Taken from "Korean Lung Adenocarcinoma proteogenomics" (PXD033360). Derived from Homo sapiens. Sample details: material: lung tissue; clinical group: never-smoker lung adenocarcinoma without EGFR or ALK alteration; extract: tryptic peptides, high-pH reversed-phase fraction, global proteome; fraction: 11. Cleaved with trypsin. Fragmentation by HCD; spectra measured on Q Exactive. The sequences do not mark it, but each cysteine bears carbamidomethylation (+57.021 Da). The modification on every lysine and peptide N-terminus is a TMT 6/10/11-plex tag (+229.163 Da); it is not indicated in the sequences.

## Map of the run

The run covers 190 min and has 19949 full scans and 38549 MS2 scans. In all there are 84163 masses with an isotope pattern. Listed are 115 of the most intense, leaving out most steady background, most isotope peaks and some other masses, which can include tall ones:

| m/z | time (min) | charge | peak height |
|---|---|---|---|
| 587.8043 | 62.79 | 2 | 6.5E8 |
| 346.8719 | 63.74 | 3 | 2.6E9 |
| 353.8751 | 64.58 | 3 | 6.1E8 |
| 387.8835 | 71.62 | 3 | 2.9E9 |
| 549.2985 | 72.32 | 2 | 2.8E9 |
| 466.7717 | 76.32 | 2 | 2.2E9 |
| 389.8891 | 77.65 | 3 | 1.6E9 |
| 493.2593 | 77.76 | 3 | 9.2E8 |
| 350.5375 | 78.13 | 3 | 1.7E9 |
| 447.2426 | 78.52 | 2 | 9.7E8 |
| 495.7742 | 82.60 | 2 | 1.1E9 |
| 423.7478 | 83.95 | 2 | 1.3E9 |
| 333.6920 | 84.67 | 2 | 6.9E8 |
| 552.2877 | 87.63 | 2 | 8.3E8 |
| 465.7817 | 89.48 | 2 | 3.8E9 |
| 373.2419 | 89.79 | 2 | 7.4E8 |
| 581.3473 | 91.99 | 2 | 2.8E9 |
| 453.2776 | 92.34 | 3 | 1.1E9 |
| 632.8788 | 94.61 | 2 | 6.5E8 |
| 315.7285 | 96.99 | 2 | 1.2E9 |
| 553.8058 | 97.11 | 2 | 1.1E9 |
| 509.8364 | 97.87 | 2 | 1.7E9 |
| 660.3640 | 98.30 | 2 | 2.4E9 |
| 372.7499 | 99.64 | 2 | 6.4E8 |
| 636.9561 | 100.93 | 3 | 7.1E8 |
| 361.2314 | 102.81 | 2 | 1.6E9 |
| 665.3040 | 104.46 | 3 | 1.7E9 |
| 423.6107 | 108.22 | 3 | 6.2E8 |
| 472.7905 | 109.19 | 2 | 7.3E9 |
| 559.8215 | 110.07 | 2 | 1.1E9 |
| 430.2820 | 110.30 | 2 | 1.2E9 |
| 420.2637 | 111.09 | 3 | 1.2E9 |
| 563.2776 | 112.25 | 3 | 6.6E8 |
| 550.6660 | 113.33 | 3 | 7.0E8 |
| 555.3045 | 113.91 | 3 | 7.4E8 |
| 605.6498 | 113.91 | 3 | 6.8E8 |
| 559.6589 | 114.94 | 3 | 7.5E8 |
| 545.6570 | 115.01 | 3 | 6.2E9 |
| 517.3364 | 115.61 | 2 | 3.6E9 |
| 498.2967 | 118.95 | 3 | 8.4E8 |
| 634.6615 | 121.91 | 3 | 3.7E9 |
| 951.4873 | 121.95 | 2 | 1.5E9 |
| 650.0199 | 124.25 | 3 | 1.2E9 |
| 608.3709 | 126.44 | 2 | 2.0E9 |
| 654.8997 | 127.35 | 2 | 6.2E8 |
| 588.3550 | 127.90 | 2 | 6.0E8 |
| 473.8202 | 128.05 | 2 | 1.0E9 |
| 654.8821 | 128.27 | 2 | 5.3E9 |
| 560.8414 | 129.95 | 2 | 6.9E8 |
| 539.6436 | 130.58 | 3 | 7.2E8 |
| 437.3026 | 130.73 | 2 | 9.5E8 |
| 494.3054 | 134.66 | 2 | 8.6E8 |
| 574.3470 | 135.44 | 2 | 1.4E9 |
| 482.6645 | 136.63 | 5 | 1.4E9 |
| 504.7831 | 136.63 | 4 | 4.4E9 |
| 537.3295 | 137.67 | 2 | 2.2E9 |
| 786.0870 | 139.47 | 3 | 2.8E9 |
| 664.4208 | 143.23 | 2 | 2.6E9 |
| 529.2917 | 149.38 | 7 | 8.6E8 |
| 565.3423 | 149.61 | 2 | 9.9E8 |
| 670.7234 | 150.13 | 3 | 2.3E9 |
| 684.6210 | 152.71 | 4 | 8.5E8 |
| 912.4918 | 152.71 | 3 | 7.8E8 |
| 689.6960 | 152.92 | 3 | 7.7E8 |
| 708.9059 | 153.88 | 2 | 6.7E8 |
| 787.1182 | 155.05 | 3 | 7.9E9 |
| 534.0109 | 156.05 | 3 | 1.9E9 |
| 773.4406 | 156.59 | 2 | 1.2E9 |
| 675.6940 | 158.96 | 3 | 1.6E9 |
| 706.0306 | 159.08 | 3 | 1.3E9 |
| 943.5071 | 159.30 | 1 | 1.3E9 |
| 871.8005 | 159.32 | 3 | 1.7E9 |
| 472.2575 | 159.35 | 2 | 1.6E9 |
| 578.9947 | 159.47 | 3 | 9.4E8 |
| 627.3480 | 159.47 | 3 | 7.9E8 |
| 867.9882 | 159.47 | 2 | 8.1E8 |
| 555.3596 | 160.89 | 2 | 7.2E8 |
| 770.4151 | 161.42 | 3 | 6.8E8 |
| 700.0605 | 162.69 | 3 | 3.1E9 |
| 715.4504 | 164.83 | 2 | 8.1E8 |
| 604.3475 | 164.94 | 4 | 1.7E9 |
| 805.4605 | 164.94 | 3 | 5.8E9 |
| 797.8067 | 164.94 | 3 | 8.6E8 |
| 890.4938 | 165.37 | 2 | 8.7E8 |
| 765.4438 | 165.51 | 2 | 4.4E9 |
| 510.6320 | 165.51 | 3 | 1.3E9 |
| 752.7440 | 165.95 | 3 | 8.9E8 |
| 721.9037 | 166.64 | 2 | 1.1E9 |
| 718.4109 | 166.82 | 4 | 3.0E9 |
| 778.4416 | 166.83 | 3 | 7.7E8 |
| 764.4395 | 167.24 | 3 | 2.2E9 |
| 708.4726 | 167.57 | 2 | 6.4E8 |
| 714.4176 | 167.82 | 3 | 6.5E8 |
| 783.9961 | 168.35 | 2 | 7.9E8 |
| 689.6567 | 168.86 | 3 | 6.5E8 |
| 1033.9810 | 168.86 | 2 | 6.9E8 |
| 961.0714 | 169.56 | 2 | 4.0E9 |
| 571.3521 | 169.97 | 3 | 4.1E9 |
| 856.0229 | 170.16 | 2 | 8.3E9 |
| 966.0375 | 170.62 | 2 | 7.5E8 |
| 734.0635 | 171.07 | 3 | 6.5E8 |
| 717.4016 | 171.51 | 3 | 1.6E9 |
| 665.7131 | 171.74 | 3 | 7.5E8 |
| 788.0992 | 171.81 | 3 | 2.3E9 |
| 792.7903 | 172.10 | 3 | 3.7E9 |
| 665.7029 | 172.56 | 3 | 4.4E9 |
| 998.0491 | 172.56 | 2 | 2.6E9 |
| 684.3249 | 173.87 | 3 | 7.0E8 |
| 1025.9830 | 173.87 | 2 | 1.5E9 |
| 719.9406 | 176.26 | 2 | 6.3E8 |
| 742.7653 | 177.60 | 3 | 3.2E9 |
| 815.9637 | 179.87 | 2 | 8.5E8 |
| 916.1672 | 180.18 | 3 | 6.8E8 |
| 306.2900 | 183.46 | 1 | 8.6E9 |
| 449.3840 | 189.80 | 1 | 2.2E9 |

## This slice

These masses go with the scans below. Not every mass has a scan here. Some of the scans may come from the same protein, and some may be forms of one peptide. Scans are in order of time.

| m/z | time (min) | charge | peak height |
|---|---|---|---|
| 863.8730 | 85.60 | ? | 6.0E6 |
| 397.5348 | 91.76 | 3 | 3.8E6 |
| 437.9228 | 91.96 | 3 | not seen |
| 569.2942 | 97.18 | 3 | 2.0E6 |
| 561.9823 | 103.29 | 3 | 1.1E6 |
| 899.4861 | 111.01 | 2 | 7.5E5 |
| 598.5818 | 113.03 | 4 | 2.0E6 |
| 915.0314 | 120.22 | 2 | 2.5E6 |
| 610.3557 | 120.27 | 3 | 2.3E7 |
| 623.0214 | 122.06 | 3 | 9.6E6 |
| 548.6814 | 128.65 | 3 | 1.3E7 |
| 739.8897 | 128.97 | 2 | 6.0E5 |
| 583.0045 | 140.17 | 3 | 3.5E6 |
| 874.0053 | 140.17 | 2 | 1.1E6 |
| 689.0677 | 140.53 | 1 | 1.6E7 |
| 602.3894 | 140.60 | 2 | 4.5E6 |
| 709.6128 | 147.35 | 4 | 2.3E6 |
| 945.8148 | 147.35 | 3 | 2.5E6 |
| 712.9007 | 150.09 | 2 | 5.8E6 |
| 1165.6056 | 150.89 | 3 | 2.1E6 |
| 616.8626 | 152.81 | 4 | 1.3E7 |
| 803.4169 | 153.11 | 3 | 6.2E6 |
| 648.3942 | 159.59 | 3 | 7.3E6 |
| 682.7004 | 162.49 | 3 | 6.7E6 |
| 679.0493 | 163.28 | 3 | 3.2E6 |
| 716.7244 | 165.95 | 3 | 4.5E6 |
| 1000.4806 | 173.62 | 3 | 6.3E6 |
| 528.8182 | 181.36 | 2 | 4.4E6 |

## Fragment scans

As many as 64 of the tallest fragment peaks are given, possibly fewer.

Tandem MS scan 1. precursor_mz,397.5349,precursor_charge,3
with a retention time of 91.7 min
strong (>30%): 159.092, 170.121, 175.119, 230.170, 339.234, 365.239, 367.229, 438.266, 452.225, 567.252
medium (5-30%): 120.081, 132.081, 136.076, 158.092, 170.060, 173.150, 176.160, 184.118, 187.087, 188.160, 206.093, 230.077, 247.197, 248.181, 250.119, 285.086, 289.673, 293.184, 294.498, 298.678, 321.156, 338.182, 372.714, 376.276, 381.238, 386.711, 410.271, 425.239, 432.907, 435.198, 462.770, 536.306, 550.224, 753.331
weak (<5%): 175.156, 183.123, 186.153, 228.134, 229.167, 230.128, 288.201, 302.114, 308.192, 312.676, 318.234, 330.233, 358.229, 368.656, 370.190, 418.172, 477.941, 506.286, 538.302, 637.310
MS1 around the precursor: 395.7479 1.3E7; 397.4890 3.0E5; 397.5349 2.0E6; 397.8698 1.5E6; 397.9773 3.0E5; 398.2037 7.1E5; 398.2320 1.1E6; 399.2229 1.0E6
Suggested sequence: HAWDNYR
P(correct): 0.99
Peak assignments: 136.076 [immonium Y] | 158.092 [y1-NH3] | 159.092 [immonium W] | 175.119 [y1] | 184.118 [b1²⁺] | 230.077 [internal DN] | 230.170 [intact tag] | 302.114 [internal WD] | 312.676 [b3²⁺] | 321.156 [y2-NH3] | 338.182 [y2] | 339.234 [a1] | 367.229 [b1] | 368.656 [y5-NH3²⁺] | 370.190 [b4²⁺] | 410.271 [a2] | 435.198 [y3-NH3] | 438.266 [b2] | 452.225 [y3] | 550.224 [y4-NH3] | 567.252 [y4] | 753.331 [y5]

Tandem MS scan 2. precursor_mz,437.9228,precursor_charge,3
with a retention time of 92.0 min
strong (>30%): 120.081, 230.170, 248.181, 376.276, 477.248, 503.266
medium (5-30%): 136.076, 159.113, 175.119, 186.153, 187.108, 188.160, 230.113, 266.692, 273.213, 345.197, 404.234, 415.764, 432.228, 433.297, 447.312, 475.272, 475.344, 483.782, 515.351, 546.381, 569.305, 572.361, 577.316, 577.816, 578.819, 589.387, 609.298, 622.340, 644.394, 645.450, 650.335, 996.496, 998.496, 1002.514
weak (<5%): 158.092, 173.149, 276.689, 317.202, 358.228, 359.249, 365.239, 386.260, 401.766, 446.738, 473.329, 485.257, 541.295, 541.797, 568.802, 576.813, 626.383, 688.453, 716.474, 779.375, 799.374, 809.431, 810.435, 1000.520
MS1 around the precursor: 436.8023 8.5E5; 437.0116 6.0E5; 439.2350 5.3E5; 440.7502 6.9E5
Suggested sequence: DSAFERK picked at isotope +1
P(correct): 0.99
Peak assignments: 120.081 [immonium F] | 230.170 [intact tag] | 266.692 [y2²⁺] | 317.202 [a1] | 345.197 [b1] | 359.249 [y1-NH3] | 376.276 [y1] | 404.234 [a2] | 432.228 [b2] | 475.272 [a3] | 483.782 [y6²⁺] | 485.257 [b3-H2O] | 503.266 [b3] | 515.351 [y2-NH3] | 622.340 [a4] | 644.394 [y3-NH3] | 650.335 [b4] | 779.375 [b5]

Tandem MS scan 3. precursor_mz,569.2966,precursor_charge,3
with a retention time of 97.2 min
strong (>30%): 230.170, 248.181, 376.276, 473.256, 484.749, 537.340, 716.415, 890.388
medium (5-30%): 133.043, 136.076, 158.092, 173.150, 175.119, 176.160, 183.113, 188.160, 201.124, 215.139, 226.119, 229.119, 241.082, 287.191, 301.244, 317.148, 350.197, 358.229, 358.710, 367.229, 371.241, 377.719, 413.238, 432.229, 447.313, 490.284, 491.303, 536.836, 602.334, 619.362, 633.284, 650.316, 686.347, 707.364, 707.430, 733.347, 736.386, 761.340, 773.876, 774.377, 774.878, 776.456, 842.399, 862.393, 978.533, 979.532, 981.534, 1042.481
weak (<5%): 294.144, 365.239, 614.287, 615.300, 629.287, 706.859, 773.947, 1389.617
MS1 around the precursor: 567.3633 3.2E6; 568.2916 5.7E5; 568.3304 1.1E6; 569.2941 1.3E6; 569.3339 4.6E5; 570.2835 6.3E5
Suggested sequence: GADCQEVPQDK picked at isotope +1
P(correct): 0.90
Peak assignments: 133.043 [immonium C(cam)] | 230.170 [intact tag] | 287.191 [b1] | 350.197 [y4-NH3²⁺] | 358.229 [b2] | 358.710 [y4²⁺] | 376.276 [y1] | 473.256 [b3] | 491.303 [y2] | 602.334 [y3-NH3] | 619.362 [y3] | 633.284 [b4] | 716.415 [y4] | 733.347 [a5] | 761.340 [b5] | 862.393 [a6] | 890.388 [b6]

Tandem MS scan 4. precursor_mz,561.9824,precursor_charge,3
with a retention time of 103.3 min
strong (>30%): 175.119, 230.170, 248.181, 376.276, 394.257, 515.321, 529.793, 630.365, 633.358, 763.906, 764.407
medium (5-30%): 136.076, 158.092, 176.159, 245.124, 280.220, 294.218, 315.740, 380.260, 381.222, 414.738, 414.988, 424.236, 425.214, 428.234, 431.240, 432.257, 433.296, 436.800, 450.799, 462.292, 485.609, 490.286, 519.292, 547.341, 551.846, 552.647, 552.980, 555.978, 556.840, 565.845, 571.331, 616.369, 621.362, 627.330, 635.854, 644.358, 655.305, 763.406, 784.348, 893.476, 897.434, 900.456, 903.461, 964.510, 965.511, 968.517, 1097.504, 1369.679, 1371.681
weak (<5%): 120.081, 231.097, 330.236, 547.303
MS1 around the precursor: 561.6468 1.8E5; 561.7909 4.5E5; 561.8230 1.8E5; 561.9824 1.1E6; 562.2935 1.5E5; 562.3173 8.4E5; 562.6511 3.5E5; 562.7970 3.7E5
Suggested sequence: KAEIETEYSR
P(correct): 0.99
Peak assignments: 136.076 [immonium Y] | 158.092 [y1-NH3] | 175.119 [y1] | 230.170 [intact tag] | 245.124 [y2-NH3] | 294.218 [b1²⁺] | 394.257 [b3²⁺] | 425.214 [y3] | 450.799 [b4²⁺] | 515.321 [b5²⁺] | 555.978 [precursor-H2O³⁺] | 556.840 [b6-H2O²⁺] | 565.845 [b6²⁺] | 621.362 [b7-H2O²⁺] | 630.365 [b7²⁺] | 655.305 [y5] | 784.348 [y6] | 897.434 [y7] | 1097.504 [y9]

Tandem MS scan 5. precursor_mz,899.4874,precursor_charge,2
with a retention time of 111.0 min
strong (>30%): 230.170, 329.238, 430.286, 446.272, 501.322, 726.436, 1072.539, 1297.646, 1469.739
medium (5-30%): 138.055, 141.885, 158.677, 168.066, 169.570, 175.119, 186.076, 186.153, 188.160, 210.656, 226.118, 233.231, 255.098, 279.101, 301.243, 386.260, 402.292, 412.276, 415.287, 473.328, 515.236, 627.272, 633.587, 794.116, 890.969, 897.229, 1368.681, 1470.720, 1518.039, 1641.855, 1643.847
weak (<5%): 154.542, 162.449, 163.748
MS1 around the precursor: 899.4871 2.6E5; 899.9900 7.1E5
Suggested sequence: VTAPQPAATNGDLASR
P(correct): 0.90
Peak assignments: 175.119 [y1] | 226.118 [internal PQ] | 230.170 [intact tag] | 301.243 [a1] | 329.238 [b1] | 402.292 [a2] | 412.276 [b2-H2O] | 430.286 [b2] | 446.272 [y4] | 473.328 [a3] | 501.322 [b3] | 726.436 [b5] | 890.969 [precursor-NH3²⁺] | 1072.539 [y11] | 1297.646 [y13] | 1368.681 [y14] | 1469.739 [y15]

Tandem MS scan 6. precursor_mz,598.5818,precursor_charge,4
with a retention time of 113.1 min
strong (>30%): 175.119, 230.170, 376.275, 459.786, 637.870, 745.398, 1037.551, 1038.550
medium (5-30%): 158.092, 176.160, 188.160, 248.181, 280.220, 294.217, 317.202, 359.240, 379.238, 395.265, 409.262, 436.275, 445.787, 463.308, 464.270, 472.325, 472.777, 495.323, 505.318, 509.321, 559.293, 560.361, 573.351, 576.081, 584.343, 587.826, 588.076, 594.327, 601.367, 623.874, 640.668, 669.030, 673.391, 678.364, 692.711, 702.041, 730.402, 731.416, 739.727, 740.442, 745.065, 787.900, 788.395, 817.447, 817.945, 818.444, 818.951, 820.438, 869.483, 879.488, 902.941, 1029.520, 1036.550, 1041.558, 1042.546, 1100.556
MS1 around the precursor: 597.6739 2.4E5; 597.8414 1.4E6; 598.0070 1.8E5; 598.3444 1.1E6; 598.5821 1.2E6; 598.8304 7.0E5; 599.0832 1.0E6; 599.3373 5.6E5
Suggested sequence: KTETVQEACERELALR
P(correct): 0.99
Peak assignments: 158.092 [y1-NH3] | 175.119 [y1] | 230.170 [intact tag] | 294.217 [b1²⁺] | 359.240 [y3] | 379.238 [y6²⁺] | 409.262 [b3²⁺] | 459.786 [b4²⁺] | 472.325 [y4] | 509.321 [b5²⁺] | 559.293 [y9²⁺] | 573.351 [b6²⁺] | 584.343 [y5-NH3] | 594.327 [precursor-NH3⁴⁺] | 601.367 [y5] | 637.870 [b7²⁺] | 640.668 [b12³⁺] | 673.391 [b8²⁺] | 678.364 [b13³⁺] | 702.041 [b14³⁺] | 740.442 [y6-NH3] | 787.900 [y13²⁺] | 788.395 [y13²⁺ isotope] | 869.483 [y7-NH3] | 902.941 [y15²⁺] | 1029.520 [y8-NH3] | 1100.556 [y9-NH3]

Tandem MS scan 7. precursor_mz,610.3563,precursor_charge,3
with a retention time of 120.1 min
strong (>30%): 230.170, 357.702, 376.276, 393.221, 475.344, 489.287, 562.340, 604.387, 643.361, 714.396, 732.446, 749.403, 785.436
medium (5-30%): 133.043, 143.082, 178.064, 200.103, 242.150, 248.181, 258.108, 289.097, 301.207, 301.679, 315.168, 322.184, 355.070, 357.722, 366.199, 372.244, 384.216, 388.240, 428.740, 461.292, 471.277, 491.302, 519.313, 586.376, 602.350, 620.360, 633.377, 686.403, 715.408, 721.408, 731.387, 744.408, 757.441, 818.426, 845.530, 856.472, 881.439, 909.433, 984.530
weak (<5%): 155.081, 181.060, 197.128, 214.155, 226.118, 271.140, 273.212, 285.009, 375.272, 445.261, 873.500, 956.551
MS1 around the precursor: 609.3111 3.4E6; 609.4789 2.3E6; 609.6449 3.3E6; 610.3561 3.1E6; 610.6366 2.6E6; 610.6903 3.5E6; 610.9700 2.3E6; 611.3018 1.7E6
Suggested sequence: ASTPGAAAQIQEVK
P(correct): 0.99
Peak assignments: 143.082 [internal AA] | 155.081 [internal PG] | 200.103 [internal AQ] | 214.155 [internal QI-CO] | 226.118 [internal PGA] | 230.170 [intact tag] | 242.150 [internal QI] | 258.108 [internal QE] | 271.140 [internal AAQ] | 273.212 [a1] | 301.207 [b1] | 357.722 [y4-H2O²⁺] | 376.276 [y1] | 388.240 [b2] | 461.292 [a3] | 471.277 [b3-H2O] | 475.344 [y2] | 489.287 [b3] | 586.376 [y3-H2O] | 604.387 [y3] | 643.361 [b5] | 686.403 [a6] | 714.396 [b6] | 721.408 [y12²⁺] | 732.446 [y4] | 757.441 [a7] | 785.436 [b7] | 845.530 [y5] | 856.472 [b8] | 984.530 [b9]

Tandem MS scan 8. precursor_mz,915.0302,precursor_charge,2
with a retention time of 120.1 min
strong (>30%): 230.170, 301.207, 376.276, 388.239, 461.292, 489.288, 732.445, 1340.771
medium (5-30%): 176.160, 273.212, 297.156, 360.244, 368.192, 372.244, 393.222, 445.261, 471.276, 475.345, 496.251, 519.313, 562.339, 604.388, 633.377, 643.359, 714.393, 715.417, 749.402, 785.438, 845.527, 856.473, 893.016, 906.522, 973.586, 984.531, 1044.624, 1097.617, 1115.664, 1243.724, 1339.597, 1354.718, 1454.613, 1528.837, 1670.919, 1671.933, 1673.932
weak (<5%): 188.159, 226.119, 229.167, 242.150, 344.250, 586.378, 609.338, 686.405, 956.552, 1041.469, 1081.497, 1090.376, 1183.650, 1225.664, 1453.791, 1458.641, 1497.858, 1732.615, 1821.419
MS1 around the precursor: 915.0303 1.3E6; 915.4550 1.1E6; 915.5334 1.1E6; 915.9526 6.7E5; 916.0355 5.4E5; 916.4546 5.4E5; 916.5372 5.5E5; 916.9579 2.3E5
Same neutral mass as scan 7, at another charge and at about the same time. Recurring here: that scan's b7, b8, b9, y1, y2, y3, y4 and y5.
Suggested sequence: ASTPGAAAQIQEVK
P(correct): 0.99
Peak assignments: 226.119 [internal PGA] | 230.170 [intact tag] | 242.150 [internal QI] | 273.212 [a1] | 297.156 [internal PGAA] | 301.207 [b1] | 360.244 [a2] | 368.192 [internal PGAAA] | 376.276 [y1] | 388.239 [b2] | 461.292 [a3] | 471.276 [b3-H2O] | 475.345 [y2] | 489.288 [b3] | 496.251 [internal PGAAAQ] | 586.378 [y3-H2O] | 604.388 [y3] | 643.359 [b5] | 686.405 [a6] | 714.393 [b6] | 715.417 [y4-NH3] | 732.445 [y4] | 785.438 [b7] | 845.527 [y5] | 856.473 [b8] | 906.522 [precursor-NH3²⁺] | 956.552 [y6-NH3] | 973.586 [y6] | 984.531 [b9] | 1044.624 [y7] | 1097.617 [b10] | 1115.664 [y8] | 1225.664 [b11] | 1243.724 [y10] | 1340.771 [y11] | 1354.718 [b12] | 1453.791 [b13] | 1528.837 [y13]

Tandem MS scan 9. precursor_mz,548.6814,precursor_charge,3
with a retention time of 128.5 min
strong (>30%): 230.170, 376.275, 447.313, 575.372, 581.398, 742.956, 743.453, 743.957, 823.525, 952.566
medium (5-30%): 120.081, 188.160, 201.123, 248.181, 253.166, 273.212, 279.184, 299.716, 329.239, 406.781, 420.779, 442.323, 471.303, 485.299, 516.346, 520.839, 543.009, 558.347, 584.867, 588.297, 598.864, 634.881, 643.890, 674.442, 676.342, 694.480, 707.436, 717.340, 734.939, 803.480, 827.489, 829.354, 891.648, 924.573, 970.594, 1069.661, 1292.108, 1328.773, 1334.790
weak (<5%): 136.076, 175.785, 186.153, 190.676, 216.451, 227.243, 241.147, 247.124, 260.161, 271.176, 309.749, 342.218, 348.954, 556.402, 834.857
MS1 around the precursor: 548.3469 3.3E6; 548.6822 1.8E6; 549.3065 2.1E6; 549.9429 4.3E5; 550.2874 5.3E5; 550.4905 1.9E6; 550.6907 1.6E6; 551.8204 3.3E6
Suggested sequence: VLRLEEVQAK picked at isotope +1
P(correct): 0.99
Peak assignments: 230.170 [intact tag] | 299.716 [b3²⁺] | 329.239 [b1] | 376.275 [y1] | 420.779 [b5²⁺] | 442.323 [b2] | 447.313 [y2] | 485.299 [b6²⁺] | 558.347 [y3-NH3] | 575.372 [y3] | 581.398 [b3-NH3] | 598.864 [b8²⁺] | 674.442 [y4] | 694.480 [b4-NH3] | 803.480 [y5] | 823.525 [b5-NH3] | 952.566 [b6-NH3]

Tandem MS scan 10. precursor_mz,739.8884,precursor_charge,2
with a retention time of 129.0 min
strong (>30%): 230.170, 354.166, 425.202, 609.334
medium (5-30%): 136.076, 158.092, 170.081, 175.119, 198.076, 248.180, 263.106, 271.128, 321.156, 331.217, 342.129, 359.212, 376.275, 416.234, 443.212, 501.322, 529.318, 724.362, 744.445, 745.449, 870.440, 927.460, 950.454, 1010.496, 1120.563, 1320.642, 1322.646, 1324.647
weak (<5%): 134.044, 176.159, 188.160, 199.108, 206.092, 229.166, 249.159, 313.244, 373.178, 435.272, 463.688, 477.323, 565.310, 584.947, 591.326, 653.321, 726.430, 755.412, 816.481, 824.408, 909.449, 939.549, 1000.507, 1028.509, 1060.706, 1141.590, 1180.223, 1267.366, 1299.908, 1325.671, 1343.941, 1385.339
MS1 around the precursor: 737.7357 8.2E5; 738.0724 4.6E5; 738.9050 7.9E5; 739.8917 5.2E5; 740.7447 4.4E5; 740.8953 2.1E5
Suggested sequence: EGLPEDGTLYR
P(correct): 0.99
Peak assignments: 136.076 [immonium Y] | 158.092 [y1-NH3] | 175.119 [y1] | 230.170 [intact tag] | 321.156 [y2-NH3] | 331.217 [a1] | 342.129 [internal PED] | 359.212 [b1] | 416.234 [b2] | 501.322 [a3] | 529.318 [b3] | 591.326 [y5-H2O] | 609.334 [y5] | 724.362 [y6] | 755.412 [b5] | 870.440 [b6] | 909.449 [b7-H2O] | 927.460 [b7] | 950.454 [y8] | 1010.496 [b8-H2O] | 1028.509 [b8] | 1120.563 [y10] | 1141.590 [b9]

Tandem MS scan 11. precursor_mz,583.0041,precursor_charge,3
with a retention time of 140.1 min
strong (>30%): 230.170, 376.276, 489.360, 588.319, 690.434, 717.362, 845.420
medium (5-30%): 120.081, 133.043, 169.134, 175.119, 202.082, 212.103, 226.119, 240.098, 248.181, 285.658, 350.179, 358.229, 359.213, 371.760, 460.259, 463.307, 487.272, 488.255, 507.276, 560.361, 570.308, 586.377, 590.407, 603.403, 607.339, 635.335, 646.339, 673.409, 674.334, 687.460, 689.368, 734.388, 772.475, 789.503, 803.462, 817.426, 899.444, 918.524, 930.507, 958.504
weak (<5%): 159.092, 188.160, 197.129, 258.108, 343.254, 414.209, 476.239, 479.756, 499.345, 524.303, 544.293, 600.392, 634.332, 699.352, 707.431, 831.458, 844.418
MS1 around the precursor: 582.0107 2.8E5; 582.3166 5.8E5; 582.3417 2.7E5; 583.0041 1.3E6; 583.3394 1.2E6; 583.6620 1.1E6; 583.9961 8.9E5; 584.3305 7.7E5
Suggested sequence: QETEQLVSNLK
P(correct): 0.99
Peak assignments: 202.082 [internal SN] | 230.170 [intact tag] | 240.098 [internal EQ-H2O] | 258.108 [internal EQ] | 358.229 [b1] | 376.276 [y1] | 487.272 [b2] | 489.360 [y2] | 570.308 [b3-H2O] | 586.377 [y3-NH3] | 588.319 [b3] | 603.403 [y3] | 673.409 [y4-NH3] | 689.368 [a4] | 690.434 [y4] | 699.352 [b4-H2O] | 717.362 [b4] | 772.475 [y5-NH3] | 789.503 [y5] | 817.426 [a5] | 845.420 [b5] | 930.507 [a6] | 958.504 [b6]

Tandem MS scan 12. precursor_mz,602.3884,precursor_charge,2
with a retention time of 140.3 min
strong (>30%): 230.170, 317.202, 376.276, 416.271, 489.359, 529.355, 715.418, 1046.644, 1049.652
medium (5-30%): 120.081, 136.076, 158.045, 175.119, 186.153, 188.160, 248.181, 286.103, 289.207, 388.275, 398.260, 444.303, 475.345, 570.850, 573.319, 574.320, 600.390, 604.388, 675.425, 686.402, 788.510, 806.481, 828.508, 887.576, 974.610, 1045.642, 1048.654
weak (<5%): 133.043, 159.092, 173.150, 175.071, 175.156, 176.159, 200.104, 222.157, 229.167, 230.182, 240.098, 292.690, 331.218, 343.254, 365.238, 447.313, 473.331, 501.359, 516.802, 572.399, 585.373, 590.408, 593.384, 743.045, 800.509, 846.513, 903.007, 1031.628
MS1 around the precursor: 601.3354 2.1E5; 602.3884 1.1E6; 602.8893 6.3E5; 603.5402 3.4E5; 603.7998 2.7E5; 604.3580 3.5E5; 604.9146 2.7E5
Suggested sequence: SVLADIK
P(correct): 0.99
Peak assignments: 230.170 [intact tag] | 289.207 [a1] | 317.202 [b1] | 376.276 [y1] | 388.275 [a2] | 398.260 [b2-H2O] | 416.271 [b2] | 489.359 [y2] | 501.359 [a3] | 529.355 [b3] | 572.399 [a4] | 593.384 [precursor-H2O²⁺] | 600.390 [b4] | 604.388 [y3] | 675.425 [y4] | 715.418 [b5] | 788.510 [y5] | 800.509 [a6] | 828.508 [b6] | 887.576 [y6]

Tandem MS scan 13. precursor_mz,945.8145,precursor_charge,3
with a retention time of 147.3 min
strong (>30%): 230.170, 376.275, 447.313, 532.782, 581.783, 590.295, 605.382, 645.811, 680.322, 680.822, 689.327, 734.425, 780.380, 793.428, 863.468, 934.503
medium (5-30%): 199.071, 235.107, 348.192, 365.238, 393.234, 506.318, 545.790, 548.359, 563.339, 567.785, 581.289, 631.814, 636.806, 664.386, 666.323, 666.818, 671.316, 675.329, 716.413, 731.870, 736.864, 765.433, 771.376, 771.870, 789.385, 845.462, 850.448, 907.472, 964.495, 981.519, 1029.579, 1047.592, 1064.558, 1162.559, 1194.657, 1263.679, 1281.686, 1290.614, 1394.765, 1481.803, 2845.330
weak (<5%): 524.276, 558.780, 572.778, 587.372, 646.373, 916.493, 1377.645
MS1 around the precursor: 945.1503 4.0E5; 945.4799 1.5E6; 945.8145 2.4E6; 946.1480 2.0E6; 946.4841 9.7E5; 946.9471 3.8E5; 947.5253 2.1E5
Suggested sequence: YIGTEGGGM[Oxidation]DQSISFLAEEGTAK
P(correct): 0.90
Peak assignments: 230.170 [intact tag] | 235.107 [internal SF] | 348.192 [internal ISF] | 365.238 [a1] | 376.275 [y1] | 393.234 [b1] | 447.313 [y2] | 506.318 [b2] | 548.359 [y3] | 563.339 [b3] | 587.372 [y4-H2O] | 605.382 [y4] | 646.373 [b4-H2O] | 664.386 [b4] | 716.413 [y5-H2O] | 734.425 [y5] | 765.433 [a5] | 793.428 [b5] | 845.462 [y6-H2O] | 850.448 [b6] | 863.468 [y6] | 907.472 [b7] | 916.493 [y7-H2O] | 934.503 [y7] | 964.495 [b8] | 1029.579 [y8-H2O] | 1047.592 [y8] | 1162.559 [b10-CH4SO] | 1194.657 [y9] | 1263.679 [y10-H2O] | 1281.686 [y10] | 1290.614 [b11-CH4SO] | 1377.645 [b12-CH4SO] | 1394.765 [y11] | 1481.803 [y12]

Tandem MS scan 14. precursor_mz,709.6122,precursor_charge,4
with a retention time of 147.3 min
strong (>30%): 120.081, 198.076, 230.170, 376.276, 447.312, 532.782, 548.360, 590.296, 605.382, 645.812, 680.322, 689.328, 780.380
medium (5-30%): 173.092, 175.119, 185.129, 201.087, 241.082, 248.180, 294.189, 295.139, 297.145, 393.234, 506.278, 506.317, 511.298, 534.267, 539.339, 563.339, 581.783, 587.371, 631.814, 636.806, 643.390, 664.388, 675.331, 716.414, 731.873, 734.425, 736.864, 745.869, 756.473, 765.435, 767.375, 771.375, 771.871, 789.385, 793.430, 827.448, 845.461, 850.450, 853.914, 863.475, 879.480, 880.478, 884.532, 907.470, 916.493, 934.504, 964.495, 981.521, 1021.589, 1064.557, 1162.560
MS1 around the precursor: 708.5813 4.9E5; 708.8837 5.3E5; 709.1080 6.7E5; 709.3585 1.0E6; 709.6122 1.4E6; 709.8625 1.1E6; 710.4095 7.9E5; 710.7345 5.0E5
The same neutral mass as scan 13, at another charge and at about the same time. The peaks in common include scan 13's b8, y1, y2, y3, y4, y5, y6 and y7.
Suggested sequence: YIGTEGGGM[Oxidation]DQSISFLAEEGTAK
P(correct): 0.90
Peak assignments: 120.081 [immonium F] | 230.170 [intact tag] | 294.189 [y4-H2O²⁺] | 376.276 [y1] | 393.234 [b1] | 447.312 [y2] | 506.317 [b2] | 548.360 [y3] | 563.339 [b3] | 587.371 [y4-H2O] | 605.382 [y4] | 664.388 [b4] | 716.414 [y5-H2O] | 734.425 [y5] | 765.435 [a5] | 793.430 [b5] | 845.461 [y6-H2O] | 850.450 [b6] | 863.475 [y6] | 879.480 [a7] | 880.478 [a7 isotope] | 907.470 [b7] | 916.493 [y7-H2O] | 934.504 [y7] | 964.495 [b8] | 1162.560 [b10-CH4SO]

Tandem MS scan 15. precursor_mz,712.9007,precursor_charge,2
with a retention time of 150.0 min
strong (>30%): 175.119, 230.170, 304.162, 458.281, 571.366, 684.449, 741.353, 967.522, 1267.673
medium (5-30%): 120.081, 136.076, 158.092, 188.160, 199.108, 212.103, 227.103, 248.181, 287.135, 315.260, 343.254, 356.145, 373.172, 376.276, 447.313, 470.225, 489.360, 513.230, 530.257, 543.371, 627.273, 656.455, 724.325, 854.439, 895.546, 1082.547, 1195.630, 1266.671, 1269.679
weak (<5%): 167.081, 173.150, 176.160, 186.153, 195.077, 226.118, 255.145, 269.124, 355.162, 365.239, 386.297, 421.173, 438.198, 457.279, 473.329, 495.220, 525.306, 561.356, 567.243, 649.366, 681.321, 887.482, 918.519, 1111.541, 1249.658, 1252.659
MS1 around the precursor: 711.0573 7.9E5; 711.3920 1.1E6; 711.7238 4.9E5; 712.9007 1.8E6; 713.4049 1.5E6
Suggested sequence: IDIIPNPQ[Deamidated]ER
P(correct): 0.98
Peak assignments: 158.092 [y1-NH3] | 175.119 [y1] | 199.108 [internal PQ[Deamidated]-CO] | 212.103 [internal PN] | 227.103 [internal PQ[Deamidated]] | 230.170 [intact tag] | 287.135 [y2-NH3] | 304.162 [y2] | 315.260 [a1] | 343.254 [b1] | 356.145 [internal PQ[Deamidated]E] | 438.198 [internal PNPQ[Deamidated]] | 458.281 [b2] | 513.230 [y4-NH3] | 530.257 [y4] | 543.371 [a3] | 567.243 [internal PNPQ[Deamidated]E] | 571.366 [b3] | 627.273 [y5-NH3] | 656.455 [a4] | 684.449 [b4] | 724.325 [y6-NH3] | 741.353 [y6] | 854.439 [y7] | 895.546 [b6] | 967.522 [y8] | 1082.547 [y9]

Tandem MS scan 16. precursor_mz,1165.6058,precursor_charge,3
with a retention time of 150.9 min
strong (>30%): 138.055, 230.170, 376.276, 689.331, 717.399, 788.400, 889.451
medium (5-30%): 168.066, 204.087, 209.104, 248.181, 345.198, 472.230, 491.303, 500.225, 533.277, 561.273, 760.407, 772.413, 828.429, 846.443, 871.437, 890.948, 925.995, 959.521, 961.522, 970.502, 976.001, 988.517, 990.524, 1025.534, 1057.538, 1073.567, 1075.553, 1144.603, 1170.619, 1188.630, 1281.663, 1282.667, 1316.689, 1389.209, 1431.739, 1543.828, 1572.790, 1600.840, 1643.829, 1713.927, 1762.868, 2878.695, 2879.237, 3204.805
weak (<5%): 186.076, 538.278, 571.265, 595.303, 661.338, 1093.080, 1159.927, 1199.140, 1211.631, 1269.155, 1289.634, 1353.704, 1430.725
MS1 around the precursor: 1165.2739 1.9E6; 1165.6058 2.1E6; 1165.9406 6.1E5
Suggested sequence: DSEQVTVSLQNLGIHAGAYHANLEPEDK picked at isotope +1
P(correct): 0.99
Peak assignments: 209.104 [internal HA] | 230.170 [intact tag] | 345.198 [b1] | 376.276 [y1] | 491.303 [y2] | 533.277 [a3] | 561.273 [b3] | 661.338 [a4] | 689.331 [b4] | 717.399 [y4] | 760.407 [a5] | 788.400 [b5] | 828.429 [y5-H2O] | 846.443 [y5] | 871.437 [b6-H2O] | 889.451 [b6] | 890.948 [y14²⁺] | 925.995 [b15²⁺] | 959.521 [y6] | 961.522 [b16²⁺] | 970.502 [b7-H2O] | 976.001 [y16²⁺] | 988.517 [b7] | 1025.534 [b18²⁺] | 1057.538 [b8-H2O] | 1073.567 [y7] | 1075.553 [b8] | 1144.603 [y8] | 1170.619 [b9-H2O] | 1188.630 [b9] | 1281.663 [y9] | 1282.667 [y9 isotope] | 1316.689 [b10] | 1353.704 [y23²⁺] | 1389.209 [b24²⁺] | 1430.725 [b11] | 1431.739 [b11 isotope] | 1543.828 [b12] | 1572.790 [y12] | 1600.840 [b13] | 1643.829 [y13] | 1713.927 [b14] | 1762.868 [y14-H2O]

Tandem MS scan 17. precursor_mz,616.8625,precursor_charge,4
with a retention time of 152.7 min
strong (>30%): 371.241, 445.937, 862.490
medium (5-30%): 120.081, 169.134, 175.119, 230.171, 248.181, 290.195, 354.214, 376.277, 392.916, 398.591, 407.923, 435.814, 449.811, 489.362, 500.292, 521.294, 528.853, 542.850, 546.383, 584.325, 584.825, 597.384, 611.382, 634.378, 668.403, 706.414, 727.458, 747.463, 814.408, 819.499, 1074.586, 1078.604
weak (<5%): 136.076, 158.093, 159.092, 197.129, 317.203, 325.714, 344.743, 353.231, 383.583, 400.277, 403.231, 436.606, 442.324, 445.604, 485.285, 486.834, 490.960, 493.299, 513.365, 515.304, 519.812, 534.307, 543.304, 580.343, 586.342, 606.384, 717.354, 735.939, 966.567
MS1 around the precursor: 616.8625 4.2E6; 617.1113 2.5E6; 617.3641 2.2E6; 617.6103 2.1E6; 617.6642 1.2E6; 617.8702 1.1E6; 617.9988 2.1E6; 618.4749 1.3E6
Suggested sequence: TKPLWHNYFLCGLK
P(correct): 0.90
Peak assignments: 120.081 [immonium F] | 136.076 [immonium Y] | 159.092 [immonium W] | 230.171 [intact tag] | 344.743 [b2²⁺] | 376.277 [y1] | 407.923 [b6³⁺] | 445.937 [b7³⁺] | 449.811 [b4²⁺] | 489.362 [y2] | 500.292 [b8³⁺] | 534.307 [y13⁴⁺] | 542.850 [b5²⁺] | 546.383 [y3] | 611.382 [b6²⁺] | 668.403 [b7²⁺] | 706.414 [y4] | 819.499 [y5] | 966.567 [y6]

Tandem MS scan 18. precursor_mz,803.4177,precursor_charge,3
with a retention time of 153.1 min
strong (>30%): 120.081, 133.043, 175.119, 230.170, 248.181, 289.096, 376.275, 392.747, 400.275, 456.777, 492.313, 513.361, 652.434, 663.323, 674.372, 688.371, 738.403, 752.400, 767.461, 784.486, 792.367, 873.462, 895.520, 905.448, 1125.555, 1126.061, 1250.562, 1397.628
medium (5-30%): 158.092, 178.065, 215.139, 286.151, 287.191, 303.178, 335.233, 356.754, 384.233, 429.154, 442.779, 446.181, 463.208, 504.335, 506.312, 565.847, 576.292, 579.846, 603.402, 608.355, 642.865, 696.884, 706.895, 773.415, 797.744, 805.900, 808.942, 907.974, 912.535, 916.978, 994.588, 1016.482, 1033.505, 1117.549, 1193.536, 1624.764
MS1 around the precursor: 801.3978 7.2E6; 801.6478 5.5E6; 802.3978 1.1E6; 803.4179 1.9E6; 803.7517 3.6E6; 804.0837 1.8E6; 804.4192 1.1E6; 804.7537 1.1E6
Suggested sequence: GLLRDQVFGCQLESLCQR
P(correct): 0.99
Peak assignments: 120.081 [immonium F] | 133.043 [immonium C(cam)] | 158.092 [y1-NH3] | 175.119 [y1] | 230.170 [intact tag] | 286.151 [y2-NH3] | 287.191 [b1] | 289.096 [internal CQ] | 303.178 [y2] | 335.233 [b4²⁺] | 384.233 [b5-NH3²⁺] | 392.747 [b5²⁺] | 400.275 [b2] | 446.181 [y3-NH3] | 456.777 [b6²⁺] | 463.208 [y3] | 506.312 [b7²⁺] | 513.361 [b3] | 576.292 [y4] | 579.846 [b8²⁺] | 608.355 [b9²⁺] | 652.434 [b4-NH3] | 663.323 [y5] | 688.371 [b10²⁺] | 752.400 [b11²⁺] | 767.461 [b5-NH3] | 784.486 [b5] | 792.367 [y6] | 797.744 [precursor-NH3³⁺] | 808.942 [b12²⁺] | 873.462 [b13²⁺] | 895.520 [b6-NH3] | 905.448 [y7] | 907.974 [b14-H2O²⁺] | 916.978 [b14²⁺] | 994.588 [b7-NH3] | 1016.482 [y8-NH3] | 1033.505 [y8] | 1193.536 [y9] | 1250.562 [y10] | 1397.628 [y11] | 1624.764 [y13]

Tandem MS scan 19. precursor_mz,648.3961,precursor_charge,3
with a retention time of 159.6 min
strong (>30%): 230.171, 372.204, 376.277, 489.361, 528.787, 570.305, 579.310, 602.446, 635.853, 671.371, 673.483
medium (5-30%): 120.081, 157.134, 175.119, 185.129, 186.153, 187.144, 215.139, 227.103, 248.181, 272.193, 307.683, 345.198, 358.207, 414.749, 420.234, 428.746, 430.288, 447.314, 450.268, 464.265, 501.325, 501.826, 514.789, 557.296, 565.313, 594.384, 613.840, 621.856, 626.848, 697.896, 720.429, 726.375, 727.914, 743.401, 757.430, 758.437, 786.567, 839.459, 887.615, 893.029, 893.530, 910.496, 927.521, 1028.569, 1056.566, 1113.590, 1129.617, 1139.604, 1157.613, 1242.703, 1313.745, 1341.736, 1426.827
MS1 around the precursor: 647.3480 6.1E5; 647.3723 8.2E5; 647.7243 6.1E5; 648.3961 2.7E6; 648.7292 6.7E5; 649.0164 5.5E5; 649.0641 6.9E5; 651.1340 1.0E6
Suggested sequence: NRNELAETLALLK
P(correct): 0.99
Peak assignments: 157.134 [internal LA-CO] | 185.129 [internal LA] | 187.144 [internal TL-CO] | 215.139 [internal TL] | 230.171 [intact tag] | 307.683 [b3²⁺] | 372.204 [b4²⁺] | 376.277 [y1] | 420.234 [b5-NH3²⁺] | 428.746 [b5²⁺] | 464.265 [b6²⁺] | 489.361 [y2] | 528.787 [b7²⁺] | 570.305 [b8-H2O²⁺] | 579.310 [b8²⁺] | 602.446 [y3] | 626.848 [b9-H2O²⁺] | 635.853 [b9²⁺] | 671.371 [b10²⁺] | 673.483 [y4] | 726.375 [b4-NH3] | 727.914 [b11²⁺] | 743.401 [b4] | 786.567 [y5] | 839.459 [b5-NH3] | 887.615 [y6] | 910.496 [b6-NH3] | 927.521 [b6] | 1028.569 [a7] | 1056.566 [b7] | 1129.617 [a8] | 1139.604 [b8-H2O] | 1157.613 [b8] | 1313.745 [a10] | 1341.736 [b10] | 1426.827 [y11-NH3]

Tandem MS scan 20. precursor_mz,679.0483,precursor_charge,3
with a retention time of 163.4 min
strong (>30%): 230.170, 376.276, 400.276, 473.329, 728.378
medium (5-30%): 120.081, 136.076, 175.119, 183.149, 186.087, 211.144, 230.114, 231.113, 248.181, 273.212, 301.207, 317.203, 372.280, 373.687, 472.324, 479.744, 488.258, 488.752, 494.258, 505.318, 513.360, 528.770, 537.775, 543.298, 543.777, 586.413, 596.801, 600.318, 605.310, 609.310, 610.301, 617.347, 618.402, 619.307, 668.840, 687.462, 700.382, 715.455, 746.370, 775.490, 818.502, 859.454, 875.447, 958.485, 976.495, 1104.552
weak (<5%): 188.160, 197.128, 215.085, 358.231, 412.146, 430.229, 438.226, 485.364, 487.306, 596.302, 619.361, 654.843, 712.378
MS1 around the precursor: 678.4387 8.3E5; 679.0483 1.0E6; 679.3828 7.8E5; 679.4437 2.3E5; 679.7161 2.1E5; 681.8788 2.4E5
Suggested sequence: SPEGQFTQLMTLPK
P(correct): 0.99
Peak assignments: 120.081 [immonium F] | 230.170 [intact tag] | 317.203 [b1] | 376.276 [y1] | 473.329 [y2] | 543.298 [b3] | 586.413 [y3] | 600.318 [b4] | 687.462 [y4] | 700.382 [a5] | 728.378 [b5] | 818.502 [y5] | 875.447 [b6] | 958.485 [b7-H2O] | 976.495 [b7] | 1104.552 [b8]

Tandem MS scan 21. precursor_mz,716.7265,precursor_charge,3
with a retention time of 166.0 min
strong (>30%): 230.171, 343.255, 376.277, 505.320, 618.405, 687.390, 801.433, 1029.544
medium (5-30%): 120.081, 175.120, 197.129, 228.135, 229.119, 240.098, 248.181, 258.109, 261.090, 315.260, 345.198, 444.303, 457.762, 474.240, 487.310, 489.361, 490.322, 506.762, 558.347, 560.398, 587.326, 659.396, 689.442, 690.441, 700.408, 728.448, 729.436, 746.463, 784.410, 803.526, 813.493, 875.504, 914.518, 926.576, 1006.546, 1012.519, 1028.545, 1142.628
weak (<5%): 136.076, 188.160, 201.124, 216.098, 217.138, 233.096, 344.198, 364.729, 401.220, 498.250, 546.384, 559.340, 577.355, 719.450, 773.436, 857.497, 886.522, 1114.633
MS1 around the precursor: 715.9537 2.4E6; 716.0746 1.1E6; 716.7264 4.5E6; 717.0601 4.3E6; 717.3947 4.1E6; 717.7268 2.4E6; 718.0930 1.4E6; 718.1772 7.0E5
Suggested sequence: LTNENLDLMEQLEK
P(correct): 0.99
Peak assignments: 201.124 [internal LD-CO] | 216.098 [internal TN] | 228.135 [internal NL] | 229.119 [internal LD] | 230.171 [intact tag] | 233.096 [internal ME-CO] | 240.098 [internal EQ-H2O] | 258.109 [internal EQ] | 261.090 [internal ME] | 315.260 [a1] | 343.255 [b1] | 364.729 [y4-H2O²⁺] | 376.277 [y1] | 444.303 [b2] | 487.310 [y2-H2O] | 505.320 [y2] | 558.347 [b3] | 618.405 [y3] | 659.396 [a4] | 687.390 [b4] | 728.448 [y4-H2O] | 729.436 [y4-NH3] | 746.463 [y4] | 773.436 [a5] | 784.410 [b5-NH3] | 801.433 [b5] | 857.497 [y5-H2O] | 875.504 [y5] | 886.522 [a6] | 914.518 [b6] | 1006.546 [y6] | 1012.519 [b7-NH3] | 1029.544 [b7] | 1114.633 [a8] | 1142.628 [b8]

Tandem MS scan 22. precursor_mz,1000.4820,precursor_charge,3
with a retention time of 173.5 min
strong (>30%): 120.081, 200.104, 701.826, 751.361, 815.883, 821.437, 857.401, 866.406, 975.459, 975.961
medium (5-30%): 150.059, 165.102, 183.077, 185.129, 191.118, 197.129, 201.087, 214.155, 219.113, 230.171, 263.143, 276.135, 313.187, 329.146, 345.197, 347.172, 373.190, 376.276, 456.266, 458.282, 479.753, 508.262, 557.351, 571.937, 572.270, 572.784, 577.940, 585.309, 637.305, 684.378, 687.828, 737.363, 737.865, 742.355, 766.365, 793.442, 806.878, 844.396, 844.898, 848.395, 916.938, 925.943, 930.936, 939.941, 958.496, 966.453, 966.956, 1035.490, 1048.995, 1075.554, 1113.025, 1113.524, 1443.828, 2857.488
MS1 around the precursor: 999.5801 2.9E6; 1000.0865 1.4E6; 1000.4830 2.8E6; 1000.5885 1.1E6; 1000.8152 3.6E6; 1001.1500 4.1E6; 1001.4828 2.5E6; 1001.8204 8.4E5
Suggested sequence: PEEVHHGEEEVETFAFQAEIAQLM
P(correct): 0.99
Peak assignments: 120.081 [immonium F] | 150.059 [y1] | 183.077 [internal AE-H2O] | 185.129 [internal IA] | 191.118 [internal FA-CO] | 200.104 [internal QA] | 201.087 [internal AE] | 219.113 [internal FA] | 230.171 [intact tag] | 263.143 [y2] | 276.135 [internal FQ] | 313.187 [internal IAQ] | 329.146 [internal QAE] | 347.172 [internal AFQ] | 373.190 [y3-H2O] | 456.266 [b2] | 479.753 [b6²⁺] | 508.262 [b7²⁺] | 572.784 [b8²⁺] | 585.309 [b3] | 637.305 [b9²⁺] | 684.378 [b4] | 701.826 [b10²⁺] | 742.355 [b11-H2O²⁺] | 751.361 [b11²⁺] | 793.442 [a5] | 806.878 [b12-H2O²⁺] | 815.883 [b12²⁺] | 821.437 [b5] | 857.401 [b13-H2O²⁺] | 866.406 [b13²⁺] | 930.936 [b14-H2O²⁺] | 939.941 [b14²⁺] | 958.496 [b6] | 966.453 [b15-H2O²⁺] | 966.956 [b15-H2O²⁺ isotope] | 975.459 [b15²⁺] | 975.961 [b15²⁺ isotope] | 1048.995 [b16²⁺] | 1113.025 [b17²⁺] | 1113.524 [b17²⁺ isotope]

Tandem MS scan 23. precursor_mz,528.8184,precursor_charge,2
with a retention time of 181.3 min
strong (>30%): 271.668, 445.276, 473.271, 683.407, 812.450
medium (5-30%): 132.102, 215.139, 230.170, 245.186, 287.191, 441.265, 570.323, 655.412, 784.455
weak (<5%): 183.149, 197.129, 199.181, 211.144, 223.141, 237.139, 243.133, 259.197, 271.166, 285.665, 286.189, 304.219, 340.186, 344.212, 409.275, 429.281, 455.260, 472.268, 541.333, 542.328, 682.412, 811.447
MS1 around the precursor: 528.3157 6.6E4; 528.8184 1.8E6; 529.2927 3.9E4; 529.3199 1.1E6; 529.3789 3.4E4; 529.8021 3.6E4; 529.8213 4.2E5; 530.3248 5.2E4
Suggested sequence: GWPLELL
P(correct): 0.65
Other contenders: GWPLELI, 0.35
Leucine and isoleucine cannot be told apart here.
Peak assignments (top candidate): 132.102 [y1] | 183.149 [internal PL-CO] | 211.144 [internal PL] | 215.139 [internal LE-CO] | 230.170 [intact tag] | 243.133 [internal LE] | 245.186 [y2] | 259.197 [a1] | 287.191 [b1] | 340.186 [internal PLE] | 445.276 [a2] | 455.260 [b2-H2O] | 473.271 [b2] | 542.328 [a3] | 570.323 [b3] | 655.412 [a4] | 683.407 [b4] | 784.455 [a5] | 812.450 [b5]

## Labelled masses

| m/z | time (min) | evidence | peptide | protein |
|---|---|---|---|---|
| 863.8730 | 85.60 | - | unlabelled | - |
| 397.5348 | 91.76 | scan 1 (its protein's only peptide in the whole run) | HAWDNYR | MAN1A2 (rests on one peptide) |
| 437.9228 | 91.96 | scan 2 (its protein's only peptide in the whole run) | DSAFERK picked at isotope +1 | RECQL (rests on one peptide) |
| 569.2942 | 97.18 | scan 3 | GADCQEVPQDK picked at isotope +1 | ATRX |
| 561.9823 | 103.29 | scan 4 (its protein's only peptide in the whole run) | KAEIETEYSR | SRGAP1 (rests on one peptide) |
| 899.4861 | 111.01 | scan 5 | VTAPQPAATNGDLASR | ATP2C1 |
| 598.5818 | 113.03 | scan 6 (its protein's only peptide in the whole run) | KTETVQEACERELALR | DFFA (rests on one peptide) |
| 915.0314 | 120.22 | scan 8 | ASTPGAAAQIQEVK | SLC4A1 |
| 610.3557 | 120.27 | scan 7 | ASTPGAAAQIQEVK | SLC4A1 |
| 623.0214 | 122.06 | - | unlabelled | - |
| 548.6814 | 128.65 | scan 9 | VLRLEEVQAK picked at isotope +1 | GALK2 |
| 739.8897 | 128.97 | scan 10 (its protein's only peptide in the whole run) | EGLPEDGTLYR | GTF3C2 (rests on one peptide) |
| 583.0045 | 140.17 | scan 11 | QETEQLVSNLK | MYO5A |
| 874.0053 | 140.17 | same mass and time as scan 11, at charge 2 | QETEQLVSNLK | MYO5A |
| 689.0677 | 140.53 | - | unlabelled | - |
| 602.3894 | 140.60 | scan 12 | SVLADIK | ATRX |
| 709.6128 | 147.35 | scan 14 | YIGTEGGGM[Oxidation]DQSISFLAEEGTAK | GALK2 |
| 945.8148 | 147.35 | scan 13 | YIGTEGGGM[Oxidation]DQSISFLAEEGTAK | GALK2 |
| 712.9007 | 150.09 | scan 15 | IDIIPNPQ[Deamidated]ER | HSP90AB1 (or a close relative) |
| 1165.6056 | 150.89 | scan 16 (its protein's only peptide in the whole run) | DSEQVTVSLQNLGIHAGAYHANLEPEDK picked at isotope +1 | RECQL (rests on one peptide) |
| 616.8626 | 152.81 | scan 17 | TKPLWHNYFLCGLK | GALK2 |
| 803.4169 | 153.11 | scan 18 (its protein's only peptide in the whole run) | GLLRDQVFGCQLESLCQR | ARHGAP9 (rests on one peptide) |
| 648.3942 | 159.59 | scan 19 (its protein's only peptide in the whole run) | NRNELAETLALLK | RSF1 (rests on one peptide) |
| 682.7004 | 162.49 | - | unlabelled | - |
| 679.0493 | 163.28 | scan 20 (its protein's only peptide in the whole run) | SPEGQFTQLMTLPK | TAMM41 (rests on one peptide) |
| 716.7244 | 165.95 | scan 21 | LTNENLDLMEQLEK | MYO5A |
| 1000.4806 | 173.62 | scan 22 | PEEVHHGEEEVETFAFQAEIAQLM | HSP90AB1 |
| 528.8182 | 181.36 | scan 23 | GWPLELL (I or L uncertain) | ILF3 (or a close relative) |

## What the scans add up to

- Scans 2 and 16: 2 peptides of ATP-dependent DNA helicase Q1 (RECQL, P46063). These scans cover residues 326-353 and 481-487 of its 649 residues.
- Scans 3 and 12: 2 peptides of Transcriptional regulator ATRX (ATRX, P46100). These scans cover residues 397-403 and 602-612 of its 2492 residues.
- Scans 9, 13, 14 and 17: 3 peptides of N-acetylgalactosamine kinase (GALK2, Q01415). These scans cover residues 103-116, 181-203 and 265-274 of its 458 residues.
- Scans 11 and 21: 2 peptides of Unconventional myosin-Va (MYO5A, Q9Y4I1). These scans cover residues 1018-1028 and 1408-1421 of its 1855 residues.
- Scans 15 and 22: 2 peptides of Heat shock protein HSP 90-beta (HSP90AB1, P08238). These scans cover residues 2-25 and 73-82 of its 724 residues. 1 of the peptides could also come from a close relative.